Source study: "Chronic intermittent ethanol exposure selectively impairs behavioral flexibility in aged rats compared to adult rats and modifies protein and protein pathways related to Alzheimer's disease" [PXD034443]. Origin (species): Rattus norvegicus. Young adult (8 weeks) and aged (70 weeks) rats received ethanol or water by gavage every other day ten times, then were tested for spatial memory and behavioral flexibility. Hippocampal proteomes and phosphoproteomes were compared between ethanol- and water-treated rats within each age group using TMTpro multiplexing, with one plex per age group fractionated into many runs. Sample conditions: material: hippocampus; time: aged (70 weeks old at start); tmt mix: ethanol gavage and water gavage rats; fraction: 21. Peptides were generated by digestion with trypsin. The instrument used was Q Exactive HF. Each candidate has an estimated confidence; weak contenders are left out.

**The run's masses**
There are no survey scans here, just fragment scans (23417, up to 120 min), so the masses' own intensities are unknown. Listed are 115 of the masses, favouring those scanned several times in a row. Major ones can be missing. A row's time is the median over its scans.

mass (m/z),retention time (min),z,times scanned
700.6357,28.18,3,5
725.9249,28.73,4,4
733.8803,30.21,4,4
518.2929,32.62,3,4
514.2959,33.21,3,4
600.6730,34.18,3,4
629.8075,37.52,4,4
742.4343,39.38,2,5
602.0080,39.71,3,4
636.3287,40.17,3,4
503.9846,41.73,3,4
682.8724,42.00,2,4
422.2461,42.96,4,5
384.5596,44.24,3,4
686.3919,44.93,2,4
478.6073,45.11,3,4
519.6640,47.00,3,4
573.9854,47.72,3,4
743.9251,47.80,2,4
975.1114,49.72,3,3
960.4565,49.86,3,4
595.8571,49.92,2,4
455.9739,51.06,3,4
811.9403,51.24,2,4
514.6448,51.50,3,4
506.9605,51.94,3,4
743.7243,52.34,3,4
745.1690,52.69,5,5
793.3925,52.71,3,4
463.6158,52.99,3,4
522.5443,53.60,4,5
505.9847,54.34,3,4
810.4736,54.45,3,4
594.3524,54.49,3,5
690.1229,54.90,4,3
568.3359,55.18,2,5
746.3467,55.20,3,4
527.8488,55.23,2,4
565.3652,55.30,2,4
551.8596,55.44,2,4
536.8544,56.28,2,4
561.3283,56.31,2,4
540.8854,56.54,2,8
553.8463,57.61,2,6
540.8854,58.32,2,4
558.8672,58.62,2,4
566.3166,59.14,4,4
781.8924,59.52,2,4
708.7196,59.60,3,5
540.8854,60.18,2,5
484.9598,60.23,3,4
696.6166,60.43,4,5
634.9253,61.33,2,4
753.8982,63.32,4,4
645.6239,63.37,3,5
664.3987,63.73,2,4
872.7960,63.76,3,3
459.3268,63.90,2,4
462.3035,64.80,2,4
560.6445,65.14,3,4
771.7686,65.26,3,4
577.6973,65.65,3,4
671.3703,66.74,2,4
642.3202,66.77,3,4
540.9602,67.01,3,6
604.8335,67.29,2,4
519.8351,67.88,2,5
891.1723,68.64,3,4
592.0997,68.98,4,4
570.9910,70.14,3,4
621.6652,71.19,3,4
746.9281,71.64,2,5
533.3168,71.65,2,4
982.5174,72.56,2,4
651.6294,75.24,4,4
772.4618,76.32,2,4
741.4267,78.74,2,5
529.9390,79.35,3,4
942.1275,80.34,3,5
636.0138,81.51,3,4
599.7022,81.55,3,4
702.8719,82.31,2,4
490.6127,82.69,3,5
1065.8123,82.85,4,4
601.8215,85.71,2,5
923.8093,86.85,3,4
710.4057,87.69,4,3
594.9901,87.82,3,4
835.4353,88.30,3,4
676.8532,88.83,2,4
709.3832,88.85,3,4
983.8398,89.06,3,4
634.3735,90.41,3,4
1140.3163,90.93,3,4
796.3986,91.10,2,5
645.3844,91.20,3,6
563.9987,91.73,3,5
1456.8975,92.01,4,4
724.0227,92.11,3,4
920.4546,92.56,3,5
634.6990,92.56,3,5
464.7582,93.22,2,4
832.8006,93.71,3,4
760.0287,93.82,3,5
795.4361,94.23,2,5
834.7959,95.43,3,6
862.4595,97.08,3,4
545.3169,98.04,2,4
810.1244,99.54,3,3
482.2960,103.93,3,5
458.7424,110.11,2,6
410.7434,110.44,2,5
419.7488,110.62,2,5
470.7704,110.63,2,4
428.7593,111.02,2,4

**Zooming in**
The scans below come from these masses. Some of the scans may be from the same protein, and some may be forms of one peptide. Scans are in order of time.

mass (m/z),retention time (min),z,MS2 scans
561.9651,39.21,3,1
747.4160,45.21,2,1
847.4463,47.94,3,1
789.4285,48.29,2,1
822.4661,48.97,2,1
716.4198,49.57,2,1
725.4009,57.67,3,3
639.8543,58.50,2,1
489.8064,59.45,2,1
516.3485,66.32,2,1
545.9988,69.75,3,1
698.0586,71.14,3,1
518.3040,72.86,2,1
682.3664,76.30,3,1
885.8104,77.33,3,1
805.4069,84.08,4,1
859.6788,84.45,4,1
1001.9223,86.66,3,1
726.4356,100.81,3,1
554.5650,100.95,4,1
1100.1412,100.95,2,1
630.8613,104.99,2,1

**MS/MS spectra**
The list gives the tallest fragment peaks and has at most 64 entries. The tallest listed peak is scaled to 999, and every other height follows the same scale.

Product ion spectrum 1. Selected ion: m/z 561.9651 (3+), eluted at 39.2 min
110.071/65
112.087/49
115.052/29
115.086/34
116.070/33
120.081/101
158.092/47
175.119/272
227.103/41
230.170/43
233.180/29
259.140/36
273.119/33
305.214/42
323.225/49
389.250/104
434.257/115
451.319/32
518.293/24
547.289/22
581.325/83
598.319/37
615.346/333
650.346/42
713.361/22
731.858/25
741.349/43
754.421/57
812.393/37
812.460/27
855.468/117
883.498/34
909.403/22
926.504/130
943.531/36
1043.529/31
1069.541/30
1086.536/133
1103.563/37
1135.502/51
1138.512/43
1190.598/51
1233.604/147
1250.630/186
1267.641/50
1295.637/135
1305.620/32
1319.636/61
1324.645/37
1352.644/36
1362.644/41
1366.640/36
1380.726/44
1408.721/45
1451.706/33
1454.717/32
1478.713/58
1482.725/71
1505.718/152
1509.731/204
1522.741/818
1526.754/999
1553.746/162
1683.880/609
Peptide candidates:
  (tmtpro)-EFC(cam)ATRPELTR [0.99]
From: G protein-coupled receptor kinase 6 (Grk6, P97711)
Peaks accounted for: 112.087 imm R-NH3; 120.081 imm F; 158.092 y1-NH3; 175.119 y1; 259.140 y2-NH3; 305.214 tag ion; 389.250 y3; 434.257 b1; 518.293 y4; 581.325 b2; 598.319 y5-NH3; 615.346 y5; 713.361 a3; 741.349 b3; 754.421 y6-NH3; 812.393 b4; 855.468 y7-NH3; 926.504 y8-NH3; 943.531 y8; 1069.541 b6; 1086.536 y9-NH3; 1103.563 y9; 1233.604 y10-NH3; 1250.630 y10; 1267.641 a8; 1295.637 b8; 1380.726 a9; 1408.721 b9; 1683.880 parent

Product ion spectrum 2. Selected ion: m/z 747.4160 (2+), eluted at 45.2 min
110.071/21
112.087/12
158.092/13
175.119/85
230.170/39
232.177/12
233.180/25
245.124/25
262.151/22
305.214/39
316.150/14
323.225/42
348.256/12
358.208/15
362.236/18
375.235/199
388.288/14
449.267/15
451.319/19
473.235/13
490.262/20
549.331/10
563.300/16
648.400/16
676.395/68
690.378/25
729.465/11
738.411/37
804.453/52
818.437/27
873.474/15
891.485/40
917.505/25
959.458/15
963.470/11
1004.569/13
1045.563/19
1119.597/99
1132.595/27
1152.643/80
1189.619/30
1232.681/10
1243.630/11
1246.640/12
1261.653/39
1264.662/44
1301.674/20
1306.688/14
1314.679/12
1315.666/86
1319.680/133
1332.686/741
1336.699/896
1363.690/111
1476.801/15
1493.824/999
Peptide candidates:
  (tmtpro)-GSQVQSLDLSR [0.99]
From: Basement membrane-specific heparan sulfate proteoglycan core protein (Lama1, D4A409)
Peaks accounted for: 112.087 imm R-NH3; 158.092 y1-NH3; 175.119 y1; 245.124 y2-NH3; 262.151 y2; 305.214 tag ion; 316.150 int(SLD); 358.208 y3-NH3; 362.236 b1; 375.235 y3; 449.267 b2; 473.235 y4-NH3; 490.262 y4; 549.331 a3; 648.400 a4; 676.395 b4; 690.378 y6; 738.411 parent-H2O²⁺; 804.453 b5; 818.437 y7; 873.474 b6-H2O; 891.485 b6; 917.505 y8; 1004.569 b7; 1045.563 y9; 1119.597 b8; 1132.595 y10; 1232.681 b9; 1493.824 parent

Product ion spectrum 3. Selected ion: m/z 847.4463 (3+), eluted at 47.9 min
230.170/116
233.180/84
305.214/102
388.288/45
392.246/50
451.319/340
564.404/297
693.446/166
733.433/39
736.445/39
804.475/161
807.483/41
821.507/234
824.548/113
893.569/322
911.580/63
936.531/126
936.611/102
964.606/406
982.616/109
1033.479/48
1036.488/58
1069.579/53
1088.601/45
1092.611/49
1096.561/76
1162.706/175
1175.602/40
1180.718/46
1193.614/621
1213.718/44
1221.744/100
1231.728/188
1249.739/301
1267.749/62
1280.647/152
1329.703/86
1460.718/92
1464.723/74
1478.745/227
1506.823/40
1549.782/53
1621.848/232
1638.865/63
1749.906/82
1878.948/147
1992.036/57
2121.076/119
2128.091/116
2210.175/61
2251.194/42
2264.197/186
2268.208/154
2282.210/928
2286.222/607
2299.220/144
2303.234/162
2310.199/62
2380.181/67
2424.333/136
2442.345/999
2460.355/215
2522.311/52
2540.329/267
Peptide candidates:
  (tmtpro)-SK(tmtpro)SAPTS(ph)PC(cam)DQELK(tmtpro) [0.90]
From: Protein kinase C epsilon type (Prkce, P09216)
Peaks accounted for: 305.214 tag ion; 392.246 b1; 451.319 y1; 564.404 y2; 693.446 y3; 804.475 y4-NH3; 821.507 y4; 824.548 b2; 893.569 b3-H2O; 911.580 b3; 936.531 y5; 964.606 b4-H2O; 982.616 b4; 1096.561 y6; 1162.706 b6-H2O; 1175.602 y7-H2O; 1180.718 b6; 1193.614 y7; 1249.739 b7-H3PO4; 1329.703 b7-H2O; 1506.823 b9-H3PO4; 1621.848 b10-H3PO4; 1749.906 b11-H3PO4; 1878.948 b12-H3PO4; 1992.036 b13-H3PO4; 2540.329 parent

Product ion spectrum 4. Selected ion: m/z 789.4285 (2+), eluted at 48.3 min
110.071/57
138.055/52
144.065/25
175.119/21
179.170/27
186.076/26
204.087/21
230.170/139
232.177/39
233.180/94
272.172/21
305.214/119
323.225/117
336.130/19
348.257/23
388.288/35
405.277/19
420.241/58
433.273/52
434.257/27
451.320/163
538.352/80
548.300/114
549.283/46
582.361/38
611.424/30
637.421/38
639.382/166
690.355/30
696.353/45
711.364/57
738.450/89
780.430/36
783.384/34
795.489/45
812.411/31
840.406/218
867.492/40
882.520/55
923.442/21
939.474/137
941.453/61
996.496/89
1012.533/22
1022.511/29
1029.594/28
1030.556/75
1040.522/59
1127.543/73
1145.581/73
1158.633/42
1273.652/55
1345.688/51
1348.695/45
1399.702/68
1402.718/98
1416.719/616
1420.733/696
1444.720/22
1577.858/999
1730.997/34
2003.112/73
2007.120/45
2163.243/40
Peptide candidates:
  (tmtpro)-QDYEVGMK(tmtpro) [0.99]
From: Basement membrane-specific heparan sulfate proteoglycan core protein (Lama1, D4A409)
Peaks accounted for: 305.214 tag ion; 405.277 a1; 433.273 b1; 451.320 y1; 548.300 b2; 582.361 y2; 639.382 y3; 711.364 b3; 738.450 y4; 780.430 parent-H2O²⁺; 812.411 a4; 840.406 b4; 867.492 y5; 939.474 b5; 996.496 b6; 1030.556 y6; 1127.543 b7; 1145.581 y7; 1577.858 parent
Probably mixed in: (tmtpro)-DEFSGTVSK(tmtpro) [z=2] - 538.352 y2; 549.283 b2; 637.421 y3; 696.353 b3; 783.384 b4; 795.489 y5; 882.520 y6; 941.453 b6; 1029.594 y7; 1040.522 b7; 1158.633 y8

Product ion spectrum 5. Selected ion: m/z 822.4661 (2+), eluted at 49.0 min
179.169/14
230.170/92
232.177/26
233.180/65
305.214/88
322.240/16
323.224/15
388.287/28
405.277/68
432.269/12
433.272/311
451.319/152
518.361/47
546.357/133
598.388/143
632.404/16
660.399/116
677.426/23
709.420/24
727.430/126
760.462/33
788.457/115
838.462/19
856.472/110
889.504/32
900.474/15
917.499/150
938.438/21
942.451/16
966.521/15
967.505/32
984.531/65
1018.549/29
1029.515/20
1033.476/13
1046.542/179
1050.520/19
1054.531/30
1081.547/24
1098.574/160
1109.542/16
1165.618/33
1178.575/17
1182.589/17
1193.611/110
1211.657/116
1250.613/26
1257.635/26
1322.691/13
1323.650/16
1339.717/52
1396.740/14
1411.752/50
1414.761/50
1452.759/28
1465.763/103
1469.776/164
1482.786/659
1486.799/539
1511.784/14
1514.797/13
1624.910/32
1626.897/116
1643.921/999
Peptide candidates:
  (tmtpro)-QINQEEFK(tmtpro) [0.99]
From: Protein kinase C epsilon type (Prkce, P09216)
Peaks accounted for: 305.214 tag ion; 405.277 a1; 433.272 b1; 451.319 y1; 518.361 a2; 546.357 b2; 598.388 y2; 632.404 a3; 660.399 b3; 709.420 y3-H2O; 727.430 y3; 760.462 a4; 788.457 b4; 838.462 y4-H2O; 856.472 y4; 889.504 a5; 900.474 b5-NH3; 917.499 b5; 966.521 y5-H2O; 967.505 y5-NH3; 984.531 y5; 1018.549 a6; 1029.515 b6-NH3; 1046.542 b6; 1081.547 y6-NH3; 1098.574 y6; 1165.618 a7; 1193.611 b7; 1211.657 y7; 1643.921 parent

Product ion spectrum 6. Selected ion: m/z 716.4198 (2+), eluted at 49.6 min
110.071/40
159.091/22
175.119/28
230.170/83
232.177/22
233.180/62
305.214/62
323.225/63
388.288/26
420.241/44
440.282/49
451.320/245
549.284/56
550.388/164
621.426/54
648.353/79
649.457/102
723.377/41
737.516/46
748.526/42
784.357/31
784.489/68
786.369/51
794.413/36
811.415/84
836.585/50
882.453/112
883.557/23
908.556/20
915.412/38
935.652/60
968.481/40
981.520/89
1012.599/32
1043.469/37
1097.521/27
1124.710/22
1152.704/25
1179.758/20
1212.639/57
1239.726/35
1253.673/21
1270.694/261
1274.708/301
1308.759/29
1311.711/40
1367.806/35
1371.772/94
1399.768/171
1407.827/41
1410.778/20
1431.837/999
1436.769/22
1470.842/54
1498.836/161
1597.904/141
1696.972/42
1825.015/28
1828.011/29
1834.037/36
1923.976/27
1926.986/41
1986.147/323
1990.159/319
Peptide candidates:
  (tmtpro)-DEVYAVK(tmtpro) [0.99]
From: Protein kinase C epsilon type (Prkce, P09216)
Peaks accounted for: 305.214 tag ion; 420.241 b1; 451.320 y1; 549.284 b2; 550.388 y2; 621.426 y3; 648.353 b3; 784.489 y4; 811.415 b4; 882.453 b5; 883.557 y5; 981.520 b6; 1012.599 y6; 1431.837 parent

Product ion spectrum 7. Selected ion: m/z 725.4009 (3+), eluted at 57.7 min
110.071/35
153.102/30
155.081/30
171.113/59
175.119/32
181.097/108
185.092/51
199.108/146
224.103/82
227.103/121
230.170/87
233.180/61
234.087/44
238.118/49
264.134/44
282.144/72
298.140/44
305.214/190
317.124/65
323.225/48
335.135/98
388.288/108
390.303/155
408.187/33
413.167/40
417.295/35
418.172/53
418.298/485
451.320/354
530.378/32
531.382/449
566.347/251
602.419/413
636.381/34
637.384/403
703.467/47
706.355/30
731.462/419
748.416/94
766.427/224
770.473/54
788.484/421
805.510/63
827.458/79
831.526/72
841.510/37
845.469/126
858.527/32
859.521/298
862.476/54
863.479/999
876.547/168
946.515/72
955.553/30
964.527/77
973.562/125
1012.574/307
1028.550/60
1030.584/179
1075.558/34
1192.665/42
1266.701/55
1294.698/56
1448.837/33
Peptide candidates: unknown

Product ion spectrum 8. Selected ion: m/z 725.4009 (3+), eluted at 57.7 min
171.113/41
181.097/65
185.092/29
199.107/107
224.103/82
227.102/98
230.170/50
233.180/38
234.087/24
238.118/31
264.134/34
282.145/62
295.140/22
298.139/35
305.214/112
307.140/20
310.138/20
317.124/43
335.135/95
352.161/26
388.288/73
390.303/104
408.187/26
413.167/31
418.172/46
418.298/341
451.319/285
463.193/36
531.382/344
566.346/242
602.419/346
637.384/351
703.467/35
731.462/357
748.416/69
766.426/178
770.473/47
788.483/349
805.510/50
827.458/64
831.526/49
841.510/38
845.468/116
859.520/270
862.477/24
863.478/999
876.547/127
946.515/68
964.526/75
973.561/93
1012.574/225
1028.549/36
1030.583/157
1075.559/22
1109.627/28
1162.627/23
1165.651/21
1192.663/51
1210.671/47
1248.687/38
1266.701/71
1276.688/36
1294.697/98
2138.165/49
Peptide candidates: no reliable match

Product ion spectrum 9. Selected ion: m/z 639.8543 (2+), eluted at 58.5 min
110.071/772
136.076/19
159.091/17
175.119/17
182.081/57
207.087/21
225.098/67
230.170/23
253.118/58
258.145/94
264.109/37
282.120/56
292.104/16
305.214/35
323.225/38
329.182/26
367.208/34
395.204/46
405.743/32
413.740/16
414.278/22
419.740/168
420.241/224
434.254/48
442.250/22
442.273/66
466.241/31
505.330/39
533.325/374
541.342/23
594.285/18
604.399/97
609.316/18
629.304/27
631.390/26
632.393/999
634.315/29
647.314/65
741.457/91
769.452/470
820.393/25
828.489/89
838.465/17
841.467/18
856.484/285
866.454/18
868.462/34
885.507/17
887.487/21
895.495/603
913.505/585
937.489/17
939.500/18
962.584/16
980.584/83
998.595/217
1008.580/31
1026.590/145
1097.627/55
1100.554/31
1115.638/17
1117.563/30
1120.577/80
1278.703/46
Peptide candidates:
  (tmtpro)-DIVHSGLAY [0.99]
From: Glutamate dehydrogenase 1, mitochondrial (Glud1, P10860)
Peaks accounted for: 110.071 imm H; 136.076 imm Y; 182.081 y1; 207.087 int(HS-H2O); 225.098 int(HS); 253.118 y2; 258.145 int(SGL); 264.109 int(HSG-H2O); 282.120 int(HSG); 305.214 tag ion; 329.182 int(SGLA); 395.204 int(HSGL); 419.740 b5-H2O²⁺; 420.241 b1; 505.330 a2; 533.325 b2; 604.399 a3; 629.304 y6-H2O; 632.393 b3; 647.314 y6; 741.457 a4; 769.452 b4; 828.489 a5; 856.484 b5; 885.507 a6; 895.495 b6-H2O; 913.505 b6; 998.595 a7; 1008.580 b7-H2O; 1026.590 b7; 1097.627 b8; 1278.703 parent

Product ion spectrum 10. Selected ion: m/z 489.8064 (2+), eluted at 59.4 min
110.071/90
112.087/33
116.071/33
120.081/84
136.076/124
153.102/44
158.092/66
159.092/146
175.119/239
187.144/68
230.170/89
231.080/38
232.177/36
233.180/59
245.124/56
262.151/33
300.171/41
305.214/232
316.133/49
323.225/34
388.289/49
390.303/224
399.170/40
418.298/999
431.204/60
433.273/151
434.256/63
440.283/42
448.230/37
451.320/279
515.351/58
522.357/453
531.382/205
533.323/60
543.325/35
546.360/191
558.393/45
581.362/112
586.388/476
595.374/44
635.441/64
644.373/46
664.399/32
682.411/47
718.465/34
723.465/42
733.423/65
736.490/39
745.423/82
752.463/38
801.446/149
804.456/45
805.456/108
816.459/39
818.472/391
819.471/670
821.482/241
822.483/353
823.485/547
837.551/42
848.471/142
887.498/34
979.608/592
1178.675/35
Peptide candidates: no reliable match

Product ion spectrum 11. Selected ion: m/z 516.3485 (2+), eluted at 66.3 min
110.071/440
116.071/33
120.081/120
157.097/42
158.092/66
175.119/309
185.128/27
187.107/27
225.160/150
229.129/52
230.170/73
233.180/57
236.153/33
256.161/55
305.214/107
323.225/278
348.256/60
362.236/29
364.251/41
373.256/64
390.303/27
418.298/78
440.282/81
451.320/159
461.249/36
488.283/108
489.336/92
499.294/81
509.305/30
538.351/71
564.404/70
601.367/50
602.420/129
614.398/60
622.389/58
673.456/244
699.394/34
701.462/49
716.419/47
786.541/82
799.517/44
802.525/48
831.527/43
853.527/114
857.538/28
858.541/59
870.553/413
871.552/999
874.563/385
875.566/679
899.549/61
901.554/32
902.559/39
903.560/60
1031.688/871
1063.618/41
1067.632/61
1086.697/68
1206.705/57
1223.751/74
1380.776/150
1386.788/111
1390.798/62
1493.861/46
Peptide candidates:
  (tmtpro)-LALALAR [0.90]
From: Golgin subfamily A member 1 (Golga1, A6JEW1)
Peaks accounted for: 158.092 y1-NH3; 175.119 y1; 229.129 y2-NH3; 305.214 tag ion; 390.303 a1; 418.298 b1; 489.336 b2; 602.420 b3; 614.398 y6; 673.456 b4; 786.541 b5; 1031.688 parent

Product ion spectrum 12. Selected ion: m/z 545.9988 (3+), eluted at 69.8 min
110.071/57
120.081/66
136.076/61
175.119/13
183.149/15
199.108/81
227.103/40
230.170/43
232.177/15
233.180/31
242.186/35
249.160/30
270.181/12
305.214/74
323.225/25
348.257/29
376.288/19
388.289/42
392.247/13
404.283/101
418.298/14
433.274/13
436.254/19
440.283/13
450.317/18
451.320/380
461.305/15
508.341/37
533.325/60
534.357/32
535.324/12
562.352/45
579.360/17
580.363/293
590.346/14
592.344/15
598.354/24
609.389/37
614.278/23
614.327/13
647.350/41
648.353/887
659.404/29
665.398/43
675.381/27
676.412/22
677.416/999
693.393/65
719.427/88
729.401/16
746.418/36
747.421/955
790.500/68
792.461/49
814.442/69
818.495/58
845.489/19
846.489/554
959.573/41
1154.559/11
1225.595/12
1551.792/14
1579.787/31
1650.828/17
Peptide candidates:
  (tmtpro)-VEDVVLPEK(tmtpro) [0.99]
From: Protein arginine methyltransferase 2 (Prmt2, Q6AYB9)
Peaks accounted for: 199.108 int(PE-CO); 227.103 int(PE); 305.214 tag ion; 376.288 a1; 404.283 b1; 451.320 y1; 533.325 b2; 562.352 y2-H2O; 580.363 y2; 648.353 b3; 659.404 y3-H2O; 677.416 y3; 719.427 a4; 747.421 b4; 790.500 y4; 818.495 parent²⁺; 846.489 b5; 959.573 b6

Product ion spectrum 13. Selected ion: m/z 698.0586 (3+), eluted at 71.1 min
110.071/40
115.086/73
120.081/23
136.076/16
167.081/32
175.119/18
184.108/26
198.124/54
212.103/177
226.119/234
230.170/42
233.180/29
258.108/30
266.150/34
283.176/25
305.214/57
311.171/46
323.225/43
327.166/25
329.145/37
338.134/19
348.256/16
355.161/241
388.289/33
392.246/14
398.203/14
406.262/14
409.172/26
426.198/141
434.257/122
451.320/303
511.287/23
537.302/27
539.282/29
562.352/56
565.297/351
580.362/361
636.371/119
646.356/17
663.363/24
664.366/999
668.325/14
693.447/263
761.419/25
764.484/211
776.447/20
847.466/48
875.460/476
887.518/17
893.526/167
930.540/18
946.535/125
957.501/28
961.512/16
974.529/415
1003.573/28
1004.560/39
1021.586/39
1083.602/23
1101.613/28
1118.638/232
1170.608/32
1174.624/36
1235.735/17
Peptide candidates:
  (tmtpro)-EMVPNVPQEALEK(tmtpro) [0.99]
From: von Willebrand factor A domain-containing protein 8 (Vwa8, A0A0G2K3W1)
Peaks accounted for: 184.108 int(PN-CO); 198.124 int(PQ-CO); 212.103 int(PN); 226.119 int(PQ); 258.108 int(QE); 305.214 tag ion; 311.171 int(VPN); 329.145 int(QEA); 355.161 int(PQE); 406.262 a1; 426.198 int(PQEA); 434.257 b1; 451.320 y1; 537.302 a2; 539.282 int(PQEAL); 562.352 y2-H2O; 565.297 b2; 580.362 y2; 636.371 a3; 646.356 b3-H2O; 664.366 b3; 668.325 int(PQEALE); 693.447 y3; 761.419 b4; 764.484 y4; 847.466 a5; 875.460 b5; 893.526 y5; 946.535 a6; 957.501 b6-NH3; 974.529 b6; 1003.573 y6-H2O; 1004.560 y6-NH3; 1021.586 y6; 1101.613 y7-NH3; 1118.638 y7

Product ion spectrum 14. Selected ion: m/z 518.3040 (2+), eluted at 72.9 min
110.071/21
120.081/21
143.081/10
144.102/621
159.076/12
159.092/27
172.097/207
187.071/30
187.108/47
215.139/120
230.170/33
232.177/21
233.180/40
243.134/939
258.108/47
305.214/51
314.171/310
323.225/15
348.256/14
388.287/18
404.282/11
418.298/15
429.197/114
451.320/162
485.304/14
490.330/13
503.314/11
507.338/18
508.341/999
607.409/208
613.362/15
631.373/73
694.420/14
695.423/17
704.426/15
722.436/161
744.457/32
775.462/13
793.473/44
Peptide candidates:
  (ac)-LSDLGGK(tmtpro) [0.90]
From: RCG44871 (rCG_44871, A6I4S2)
Peaks accounted for: 215.139 a2; 243.134 b2; 305.214 tag ion; 451.320 y1; 490.330 y2-H2O; 508.341 y2; 775.462 y5-H2O; 793.473 y5

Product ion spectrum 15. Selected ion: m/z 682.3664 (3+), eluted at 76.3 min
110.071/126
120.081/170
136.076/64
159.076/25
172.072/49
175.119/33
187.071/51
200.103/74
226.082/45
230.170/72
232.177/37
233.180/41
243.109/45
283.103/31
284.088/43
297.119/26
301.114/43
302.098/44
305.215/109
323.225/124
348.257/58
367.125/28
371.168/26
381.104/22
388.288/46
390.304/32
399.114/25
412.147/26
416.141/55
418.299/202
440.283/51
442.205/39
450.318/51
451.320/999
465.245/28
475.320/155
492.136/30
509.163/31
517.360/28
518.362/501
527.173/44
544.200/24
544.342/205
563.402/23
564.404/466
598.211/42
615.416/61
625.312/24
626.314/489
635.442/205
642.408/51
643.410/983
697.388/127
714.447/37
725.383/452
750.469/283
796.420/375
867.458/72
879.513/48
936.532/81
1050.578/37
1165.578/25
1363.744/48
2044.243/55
Peptide candidates:
  (tmtpro)-LGC(triox)VAAQNGEDAIK(tmtpro) [0.90]
From: Protein kinase C epsilon type (Prkce, P09216)
Peaks accounted for: 159.076 int(GE-CO); 172.072 int(NG); 187.071 int(GE); 200.103 int(AQ); 243.109 int(QN); 283.103 int(NGE-H2O); 284.088 int(GED-H2O); 301.114 int(NGE); 302.098 int(GED); 305.215 tag ion; 371.168 int(AQNG); 390.304 a1; 416.141 int(NGED); 418.299 b1; 451.320 y1; 475.320 b2; 564.404 y2; 626.314 b3; 635.442 y3; 697.388 a4; 725.383 b4; 750.469 y4; 796.420 b5; 867.458 b6; 879.513 y5; 936.532 y6; 1050.578 y7

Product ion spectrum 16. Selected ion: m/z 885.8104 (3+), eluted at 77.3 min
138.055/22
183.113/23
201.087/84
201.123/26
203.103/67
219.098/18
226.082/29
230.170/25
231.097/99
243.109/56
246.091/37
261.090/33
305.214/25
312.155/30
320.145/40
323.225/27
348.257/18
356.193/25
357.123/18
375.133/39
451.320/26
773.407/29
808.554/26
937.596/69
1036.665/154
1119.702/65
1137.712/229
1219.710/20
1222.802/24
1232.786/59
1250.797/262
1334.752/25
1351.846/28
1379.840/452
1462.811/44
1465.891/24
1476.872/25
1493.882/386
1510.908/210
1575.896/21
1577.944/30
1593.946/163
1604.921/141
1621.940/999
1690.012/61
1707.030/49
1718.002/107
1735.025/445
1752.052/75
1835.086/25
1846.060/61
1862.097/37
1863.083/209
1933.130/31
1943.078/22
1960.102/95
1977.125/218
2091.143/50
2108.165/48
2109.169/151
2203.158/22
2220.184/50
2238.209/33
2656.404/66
Peptide candidates:
  (tmtpro)-AK(tmtpro)EVTLENQLQNMEVTEA [0.99]
From: Serine--tRNA ligase, cytoplasmic (Sars1, Q6P799)
Peaks accounted for: 183.113 int(VT-H2O); 201.087 y2-H2O; 201.123 int(VT); 203.103 int(TE-CO); 219.098 y2; 231.097 int(TE); 243.109 int(NQ); 246.091 int(NM); 261.090 int(ME); 305.214 tag ion; 320.145 y3; 348.257 a1; 356.193 int(NQL); 357.123 int(NME-H2O); 375.133 int(NME); 808.554 b2; 937.596 b3; 1036.665 b4; 1119.702 b5-H2O; 1137.712 b5; 1222.802 a6; 1232.786 b6-H2O; 1250.797 b6; 1351.846 a7; 1379.840 b7; 1465.891 a8; 1493.882 b8; 1593.946 a9; 1604.921 b9-NH3; 1621.940 b9; 1707.030 a10; 1718.002 b10-NH3; 1735.025 b10; 1835.086 a11; 1846.060 b11-NH3; 1863.083 b11; 1960.102 b12-NH3; 1977.125 b12; 2091.143 b13-NH3; 2108.165 b13; 2220.184 b14-NH3

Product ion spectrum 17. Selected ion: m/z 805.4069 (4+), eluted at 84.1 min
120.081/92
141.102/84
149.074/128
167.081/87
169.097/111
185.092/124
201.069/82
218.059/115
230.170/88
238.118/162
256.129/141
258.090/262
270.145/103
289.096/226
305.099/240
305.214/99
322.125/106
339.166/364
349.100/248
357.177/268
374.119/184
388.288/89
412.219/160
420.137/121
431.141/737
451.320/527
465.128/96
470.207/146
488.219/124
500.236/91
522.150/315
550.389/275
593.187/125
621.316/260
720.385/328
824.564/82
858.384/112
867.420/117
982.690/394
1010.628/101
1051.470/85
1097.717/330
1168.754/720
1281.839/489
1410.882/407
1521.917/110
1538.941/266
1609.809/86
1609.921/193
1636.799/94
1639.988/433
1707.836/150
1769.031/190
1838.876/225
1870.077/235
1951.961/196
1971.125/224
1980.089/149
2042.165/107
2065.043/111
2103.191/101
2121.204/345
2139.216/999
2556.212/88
Peptide candidates:
  (ac)-MMC(cam)GAPSATMPATTETQEIADK(tmtpro)VK(tmtpro) [0.99]
From: Cystatin-B (Cstb, P01041)
Peaks accounted for: 141.102 int(AP-CO); 167.081 int(PS-H2O); 169.097 int(AP); 185.092 int(PS); 218.059 int(C(cam)G); 238.118 int(APS-H2O); 256.129 int(APS); 270.145 int(PAT); 289.096 int(C(cam)GA); 305.099 b2; 305.214 tag ion; 349.100 int(MC(cam)G); 357.177 int(PSAT); 420.137 int(MC(cam)GA); 451.320 y1; 465.128 b3; 488.219 int(PSATM); 500.236 int(PATTE); 522.150 b4; 550.389 y2; 593.187 b5; 982.690 y3; 1097.717 y4; 1168.754 y5; 1281.839 y6; 1410.882 y7; 1521.917 y8-NH3; 1538.941 y8; 1609.809 parent²⁺; 1639.988 y9; 1769.031 y10; 1870.077 y11; 1971.125 y12; 2042.165 y13; 2121.204 y14-H2O; 2139.216 y14

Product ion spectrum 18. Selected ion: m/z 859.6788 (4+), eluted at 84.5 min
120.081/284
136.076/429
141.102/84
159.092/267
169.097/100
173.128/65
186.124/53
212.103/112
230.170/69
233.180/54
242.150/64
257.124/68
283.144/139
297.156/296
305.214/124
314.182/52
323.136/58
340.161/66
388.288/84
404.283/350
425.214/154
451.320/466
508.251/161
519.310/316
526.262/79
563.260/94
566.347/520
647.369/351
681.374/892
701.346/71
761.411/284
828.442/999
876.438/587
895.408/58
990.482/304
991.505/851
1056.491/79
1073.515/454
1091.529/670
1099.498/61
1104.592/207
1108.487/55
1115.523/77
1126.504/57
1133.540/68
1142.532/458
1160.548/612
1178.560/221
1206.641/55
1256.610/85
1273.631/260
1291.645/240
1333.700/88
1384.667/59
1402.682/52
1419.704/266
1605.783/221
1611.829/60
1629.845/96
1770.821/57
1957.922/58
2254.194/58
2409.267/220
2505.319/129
Peptide candidates:
  (tmtpro)-VDQNDNTSLQWSNPAQQTLYFDDK(tmtpro) [0.99]
From: Cell adhesion molecule 2 (Cadm2, Q1WIM2)
Peaks accounted for: 120.081 imm F; 136.076 imm Y; 141.102 int(PA-CO); 159.092 imm W; 169.097 int(PA); 212.103 int(NP); 242.150 int(LQ); 257.124 int(QQ); 297.156 int(PAQ); 305.214 tag ion; 404.283 b1; 425.214 int(PAQQ); 451.320 y1; 519.310 b2; 526.262 int(PAQQT); 566.347 y2; 647.369 b3; 681.374 y3; 761.411 b4; 828.442 y4; 876.438 b5; 990.482 b6; 991.505 y5; 1073.515 b7-H2O; 1091.529 b7; 1104.592 y6; 1160.548 b8-H2O; 1178.560 b8; 1273.631 b9-H2O; 1291.645 b9; 1333.700 y8; 1402.682 b10-NH3; 1419.704 b10; 1605.783 b11; 1611.829 y11-H2O; 1629.845 y11; 1957.922 b15-NH3

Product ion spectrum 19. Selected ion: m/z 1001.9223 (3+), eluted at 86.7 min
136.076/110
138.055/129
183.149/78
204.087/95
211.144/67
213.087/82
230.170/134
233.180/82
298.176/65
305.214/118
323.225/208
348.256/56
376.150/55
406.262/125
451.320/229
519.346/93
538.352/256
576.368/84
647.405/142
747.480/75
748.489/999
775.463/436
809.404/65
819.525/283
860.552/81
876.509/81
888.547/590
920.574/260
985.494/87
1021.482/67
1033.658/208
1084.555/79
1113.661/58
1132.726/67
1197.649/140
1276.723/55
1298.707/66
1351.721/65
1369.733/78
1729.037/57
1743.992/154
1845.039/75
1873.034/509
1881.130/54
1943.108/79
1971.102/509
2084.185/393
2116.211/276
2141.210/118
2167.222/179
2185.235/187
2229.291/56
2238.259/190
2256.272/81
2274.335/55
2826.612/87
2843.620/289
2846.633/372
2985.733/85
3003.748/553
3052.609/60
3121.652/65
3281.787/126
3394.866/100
Peptide candidates: no reliable match

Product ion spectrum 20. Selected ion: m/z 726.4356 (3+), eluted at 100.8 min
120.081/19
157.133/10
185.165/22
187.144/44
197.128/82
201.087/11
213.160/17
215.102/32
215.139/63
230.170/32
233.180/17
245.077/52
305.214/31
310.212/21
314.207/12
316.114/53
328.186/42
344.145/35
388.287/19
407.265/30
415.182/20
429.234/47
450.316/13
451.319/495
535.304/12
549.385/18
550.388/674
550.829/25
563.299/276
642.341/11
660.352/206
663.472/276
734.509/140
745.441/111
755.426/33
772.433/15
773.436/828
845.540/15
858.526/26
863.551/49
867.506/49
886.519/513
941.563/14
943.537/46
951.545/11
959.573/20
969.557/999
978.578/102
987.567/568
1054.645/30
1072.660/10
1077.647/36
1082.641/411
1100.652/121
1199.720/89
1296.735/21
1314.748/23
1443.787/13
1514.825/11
Peptide candidates:
  (tmtpro)-EEPILTLVDEAIVK(tmtpro) [0.99]
From: Protein kinase C epsilon type (Prkce, P09216)
Peaks accounted for: 185.165 int(LV-CO); 187.144 int(LT-CO); 197.128 int(LT-H2O); 201.087 int(EA); 213.160 int(LV); 215.102 int(VD); 215.139 int(LT); 245.077 int(DE); 305.214 tag ion; 314.207 int(TLV); 316.114 int(DEA); 328.186 int(LVD); 344.145 int(VDE); 415.182 int(VDEA); 429.234 int(TLVD); 451.319 y1; 535.304 a2; 550.388 y2; 563.299 b2; 642.341 b3-H2O; 660.352 b3; 663.472 y3; 734.509 y4; 745.441 a4; 755.426 b4-H2O; 773.436 b4; 845.540 y5-H2O; 858.526 a5; 863.551 y5; 886.519 b5; 959.573 a6; 969.557 b6-H2O; 978.578 y6; 987.567 b6; 1072.660 a7; 1077.647 y7; 1082.641 b7-H2O; 1100.652 b7; 1199.720 b8; 1296.735 b9-H2O; 1314.748 b9; 1443.787 b10; 1514.825 b11

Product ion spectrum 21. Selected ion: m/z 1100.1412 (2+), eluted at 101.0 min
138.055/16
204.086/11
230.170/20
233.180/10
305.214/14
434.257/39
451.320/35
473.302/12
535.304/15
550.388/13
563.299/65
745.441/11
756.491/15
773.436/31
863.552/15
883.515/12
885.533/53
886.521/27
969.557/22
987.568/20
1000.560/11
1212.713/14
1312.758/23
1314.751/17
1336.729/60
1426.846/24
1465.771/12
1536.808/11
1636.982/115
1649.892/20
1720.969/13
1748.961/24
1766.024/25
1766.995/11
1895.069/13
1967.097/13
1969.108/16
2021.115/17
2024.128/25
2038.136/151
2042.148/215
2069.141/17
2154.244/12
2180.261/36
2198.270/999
Relative to scan 20, this peptide measures about 21.98 Da heavier. Shared peaks include scan 20's b2, b4, b5, b6, y1, y2 and y5. Shifted by that mass: scan 20's b9 to 1336.729, b10 to 1465.771, b11 to 1536.808, y6 to 1000.560.
Peptide candidates:
  (tmtpro)-EEPILTLVDEAIVK(tmtpro) + a sodium ion in place of a proton (+21.982 Da) (site open) [0.90]
From: Protein kinase C epsilon type (Prkce, P09216)
Peaks accounted for: 305.214 tag ion; 434.257 b1; 451.320 y1; 535.304 a2; 550.388 y2; 563.299 b2; 745.441 a4; 773.436 b4; 863.552 y5; 883.515 y13²⁺; 886.521 b5; 969.557 b6-H2O; 987.568 b6; 1000.560 y6; 1212.713 y8; 1336.729 b9; 1426.846 y10; 1465.771 b10; 1536.808 b11; 1636.982 y12; 1649.892 b12; 1720.969 a13; 1748.961 b13; 1766.024 y13

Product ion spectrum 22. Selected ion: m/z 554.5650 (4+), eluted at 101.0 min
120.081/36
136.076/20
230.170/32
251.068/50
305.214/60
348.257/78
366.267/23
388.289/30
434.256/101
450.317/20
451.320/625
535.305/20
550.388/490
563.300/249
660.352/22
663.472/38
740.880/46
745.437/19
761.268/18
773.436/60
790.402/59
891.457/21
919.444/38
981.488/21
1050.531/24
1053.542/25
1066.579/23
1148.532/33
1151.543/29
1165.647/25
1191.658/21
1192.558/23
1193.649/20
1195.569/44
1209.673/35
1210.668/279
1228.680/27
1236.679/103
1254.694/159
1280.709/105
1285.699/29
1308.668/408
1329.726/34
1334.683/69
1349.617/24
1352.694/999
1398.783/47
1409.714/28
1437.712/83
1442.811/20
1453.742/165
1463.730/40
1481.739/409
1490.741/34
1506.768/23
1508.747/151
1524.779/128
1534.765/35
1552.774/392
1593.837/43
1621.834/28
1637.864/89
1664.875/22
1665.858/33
Against scan 20, this peptide measures about 37.95 Da heavier. Shared peaks include scan 20's b2, b3, b4, y1, y2 and y3. Moved by the same mass: scan 20's b9 to 1352.694, b10 to 1481.739, b11 to 1552.774.
Peptide candidates:
  (tmtpro)-EEPILTLVDEAIVK(tmtpro) and a calcium ion in place of two protons (+37.947 Da), position not fixed by the fragments [0.90]
From: Protein kinase C epsilon type (Prkce, P09216)
Peaks accounted for: 305.214 tag ion; 434.256 b1; 451.320 y1; 535.305 a2; 550.388 y2; 563.300 b2; 660.352 b3; 663.472 y3; 745.437 a4; 773.436 b4; 1210.668 y8-H2O; 1228.680 y8; 1329.726 y9; 1334.683 b9-H2O; 1352.694 b9; 1442.811 y10; 1453.742 a10; 1463.730 b10-H2O; 1481.739 b10; 1524.779 a11; 1534.765 b11-H2O; 1552.774 b11; 1637.864 a12; 1665.858 b12

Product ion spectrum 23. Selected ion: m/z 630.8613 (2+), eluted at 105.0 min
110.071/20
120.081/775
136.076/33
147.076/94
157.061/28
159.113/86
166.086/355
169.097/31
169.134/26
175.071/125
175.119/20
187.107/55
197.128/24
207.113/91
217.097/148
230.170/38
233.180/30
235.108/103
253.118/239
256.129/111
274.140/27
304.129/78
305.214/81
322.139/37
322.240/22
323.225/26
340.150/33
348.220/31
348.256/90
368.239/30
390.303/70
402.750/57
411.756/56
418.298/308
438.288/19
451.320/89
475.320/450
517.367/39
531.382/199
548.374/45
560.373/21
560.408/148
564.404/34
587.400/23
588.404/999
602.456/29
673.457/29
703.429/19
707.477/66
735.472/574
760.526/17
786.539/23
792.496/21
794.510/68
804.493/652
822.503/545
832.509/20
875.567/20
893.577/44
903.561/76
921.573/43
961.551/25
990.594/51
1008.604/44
Peptide candidates:
  (tmtpro)-LGIFSVSSF [0.99]
From: TIAM Rac1 associated GEF 1 (Tiam1, A0ABK0LCY7)
Peaks accounted for: 120.081 imm F; 147.076 int(SS-CO); 157.061 int(SS-H2O); 159.113 int(SV-CO); 166.086 y1; 169.097 int(SV-H2O); 175.071 int(SS); 187.107 int(SV); 235.108 y2-H2O; 253.118 y2; 256.129 int(SVS-H2O); 274.140 int(SVS); 305.214 tag ion; 322.139 y3-H2O; 340.150 y3; 390.303 a1; 418.298 b1; 475.320 b2; 560.408 a3; 588.404 b3; 707.477 a4; 735.472 b4; 794.510 a5; 804.493 b5-H2O; 822.503 b5; 893.577 a6; 903.561 b6-H2O; 921.573 b6; 990.594 b7-H2O; 1008.604 b7

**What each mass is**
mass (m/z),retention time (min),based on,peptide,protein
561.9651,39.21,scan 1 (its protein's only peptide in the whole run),(tmtpro)-EFC(cam)ATRPELTR,Grk6 (rests on one peptide)
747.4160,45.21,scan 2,(tmtpro)-GSQVQSLDLSR,Lama1
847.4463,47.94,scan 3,(tmtpro)-SK(tmtpro)SAPTS(ph)PC(cam)DQELK(tmtpro),Prkce
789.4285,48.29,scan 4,(tmtpro)-QDYEVGMK(tmtpro),Lama1
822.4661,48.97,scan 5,(tmtpro)-QINQEEFK(tmtpro),Prkce
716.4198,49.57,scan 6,(tmtpro)-DEVYAVK(tmtpro),Prkce
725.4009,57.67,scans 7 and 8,unknown,-
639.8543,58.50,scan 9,(tmtpro)-DIVHSGLAY,Glud1
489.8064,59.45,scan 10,unknown,-
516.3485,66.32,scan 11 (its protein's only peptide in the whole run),(tmtpro)-LALALAR,Golga1 (rests on one peptide)
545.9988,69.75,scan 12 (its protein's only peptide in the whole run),(tmtpro)-VEDVVLPEK(tmtpro),Prmt2 (rests on one peptide)
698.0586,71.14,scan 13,(tmtpro)-EMVPNVPQEALEK(tmtpro),Vwa8
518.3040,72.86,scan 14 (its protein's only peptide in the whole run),(ac)-LSDLGGK(tmtpro),RCG44871 (A6I4S2) (rests on one peptide)
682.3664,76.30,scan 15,(tmtpro)-LGC(triox)VAAQNGEDAIK(tmtpro),Prkce
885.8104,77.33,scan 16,(tmtpro)-AK(tmtpro)EVTLENQLQNMEVTEA,Sars1
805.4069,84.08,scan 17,(ac)-MMC(cam)GAPSATMPATTETQEIADK(tmtpro)VK(tmtpro),Cstb
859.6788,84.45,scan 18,(tmtpro)-VDQNDNTSLQWSNPAQQTLYFDDK(tmtpro),Cadm2
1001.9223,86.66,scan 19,unknown,-
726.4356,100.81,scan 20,(tmtpro)-EEPILTLVDEAIVK(tmtpro),Prkce
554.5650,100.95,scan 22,(tmtpro)-EEPILTLVDEAIVK(tmtpro) with a calcium ion in place of two protons (+37.947 Da); the site is not settled,Prkce
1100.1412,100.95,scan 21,(tmtpro)-EEPILTLVDEAIVK(tmtpro) + a sodium ion in place of a proton (+21.982 Da) (site open),Prkce
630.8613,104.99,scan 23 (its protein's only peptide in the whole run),(tmtpro)-LGIFSVSSF,Tiam1 (rests on one peptide)

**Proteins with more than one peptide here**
- Scans 2 and 4: 2 peptides of Basement membrane-specific heparan sulfate proteoglycan core protein (Lama1, D4A409). These scans cover residues 1290-1297 and 3056-3066 of its 3083 residues.
- Scans 3, 5, 6, 15, 20, 21 and 22: 5 peptides of Protein kinase C epsilon type (Prkce, P09216). These scans cover residues 344-357, 431-437, 650-663 and 705-726 of its 737 residues.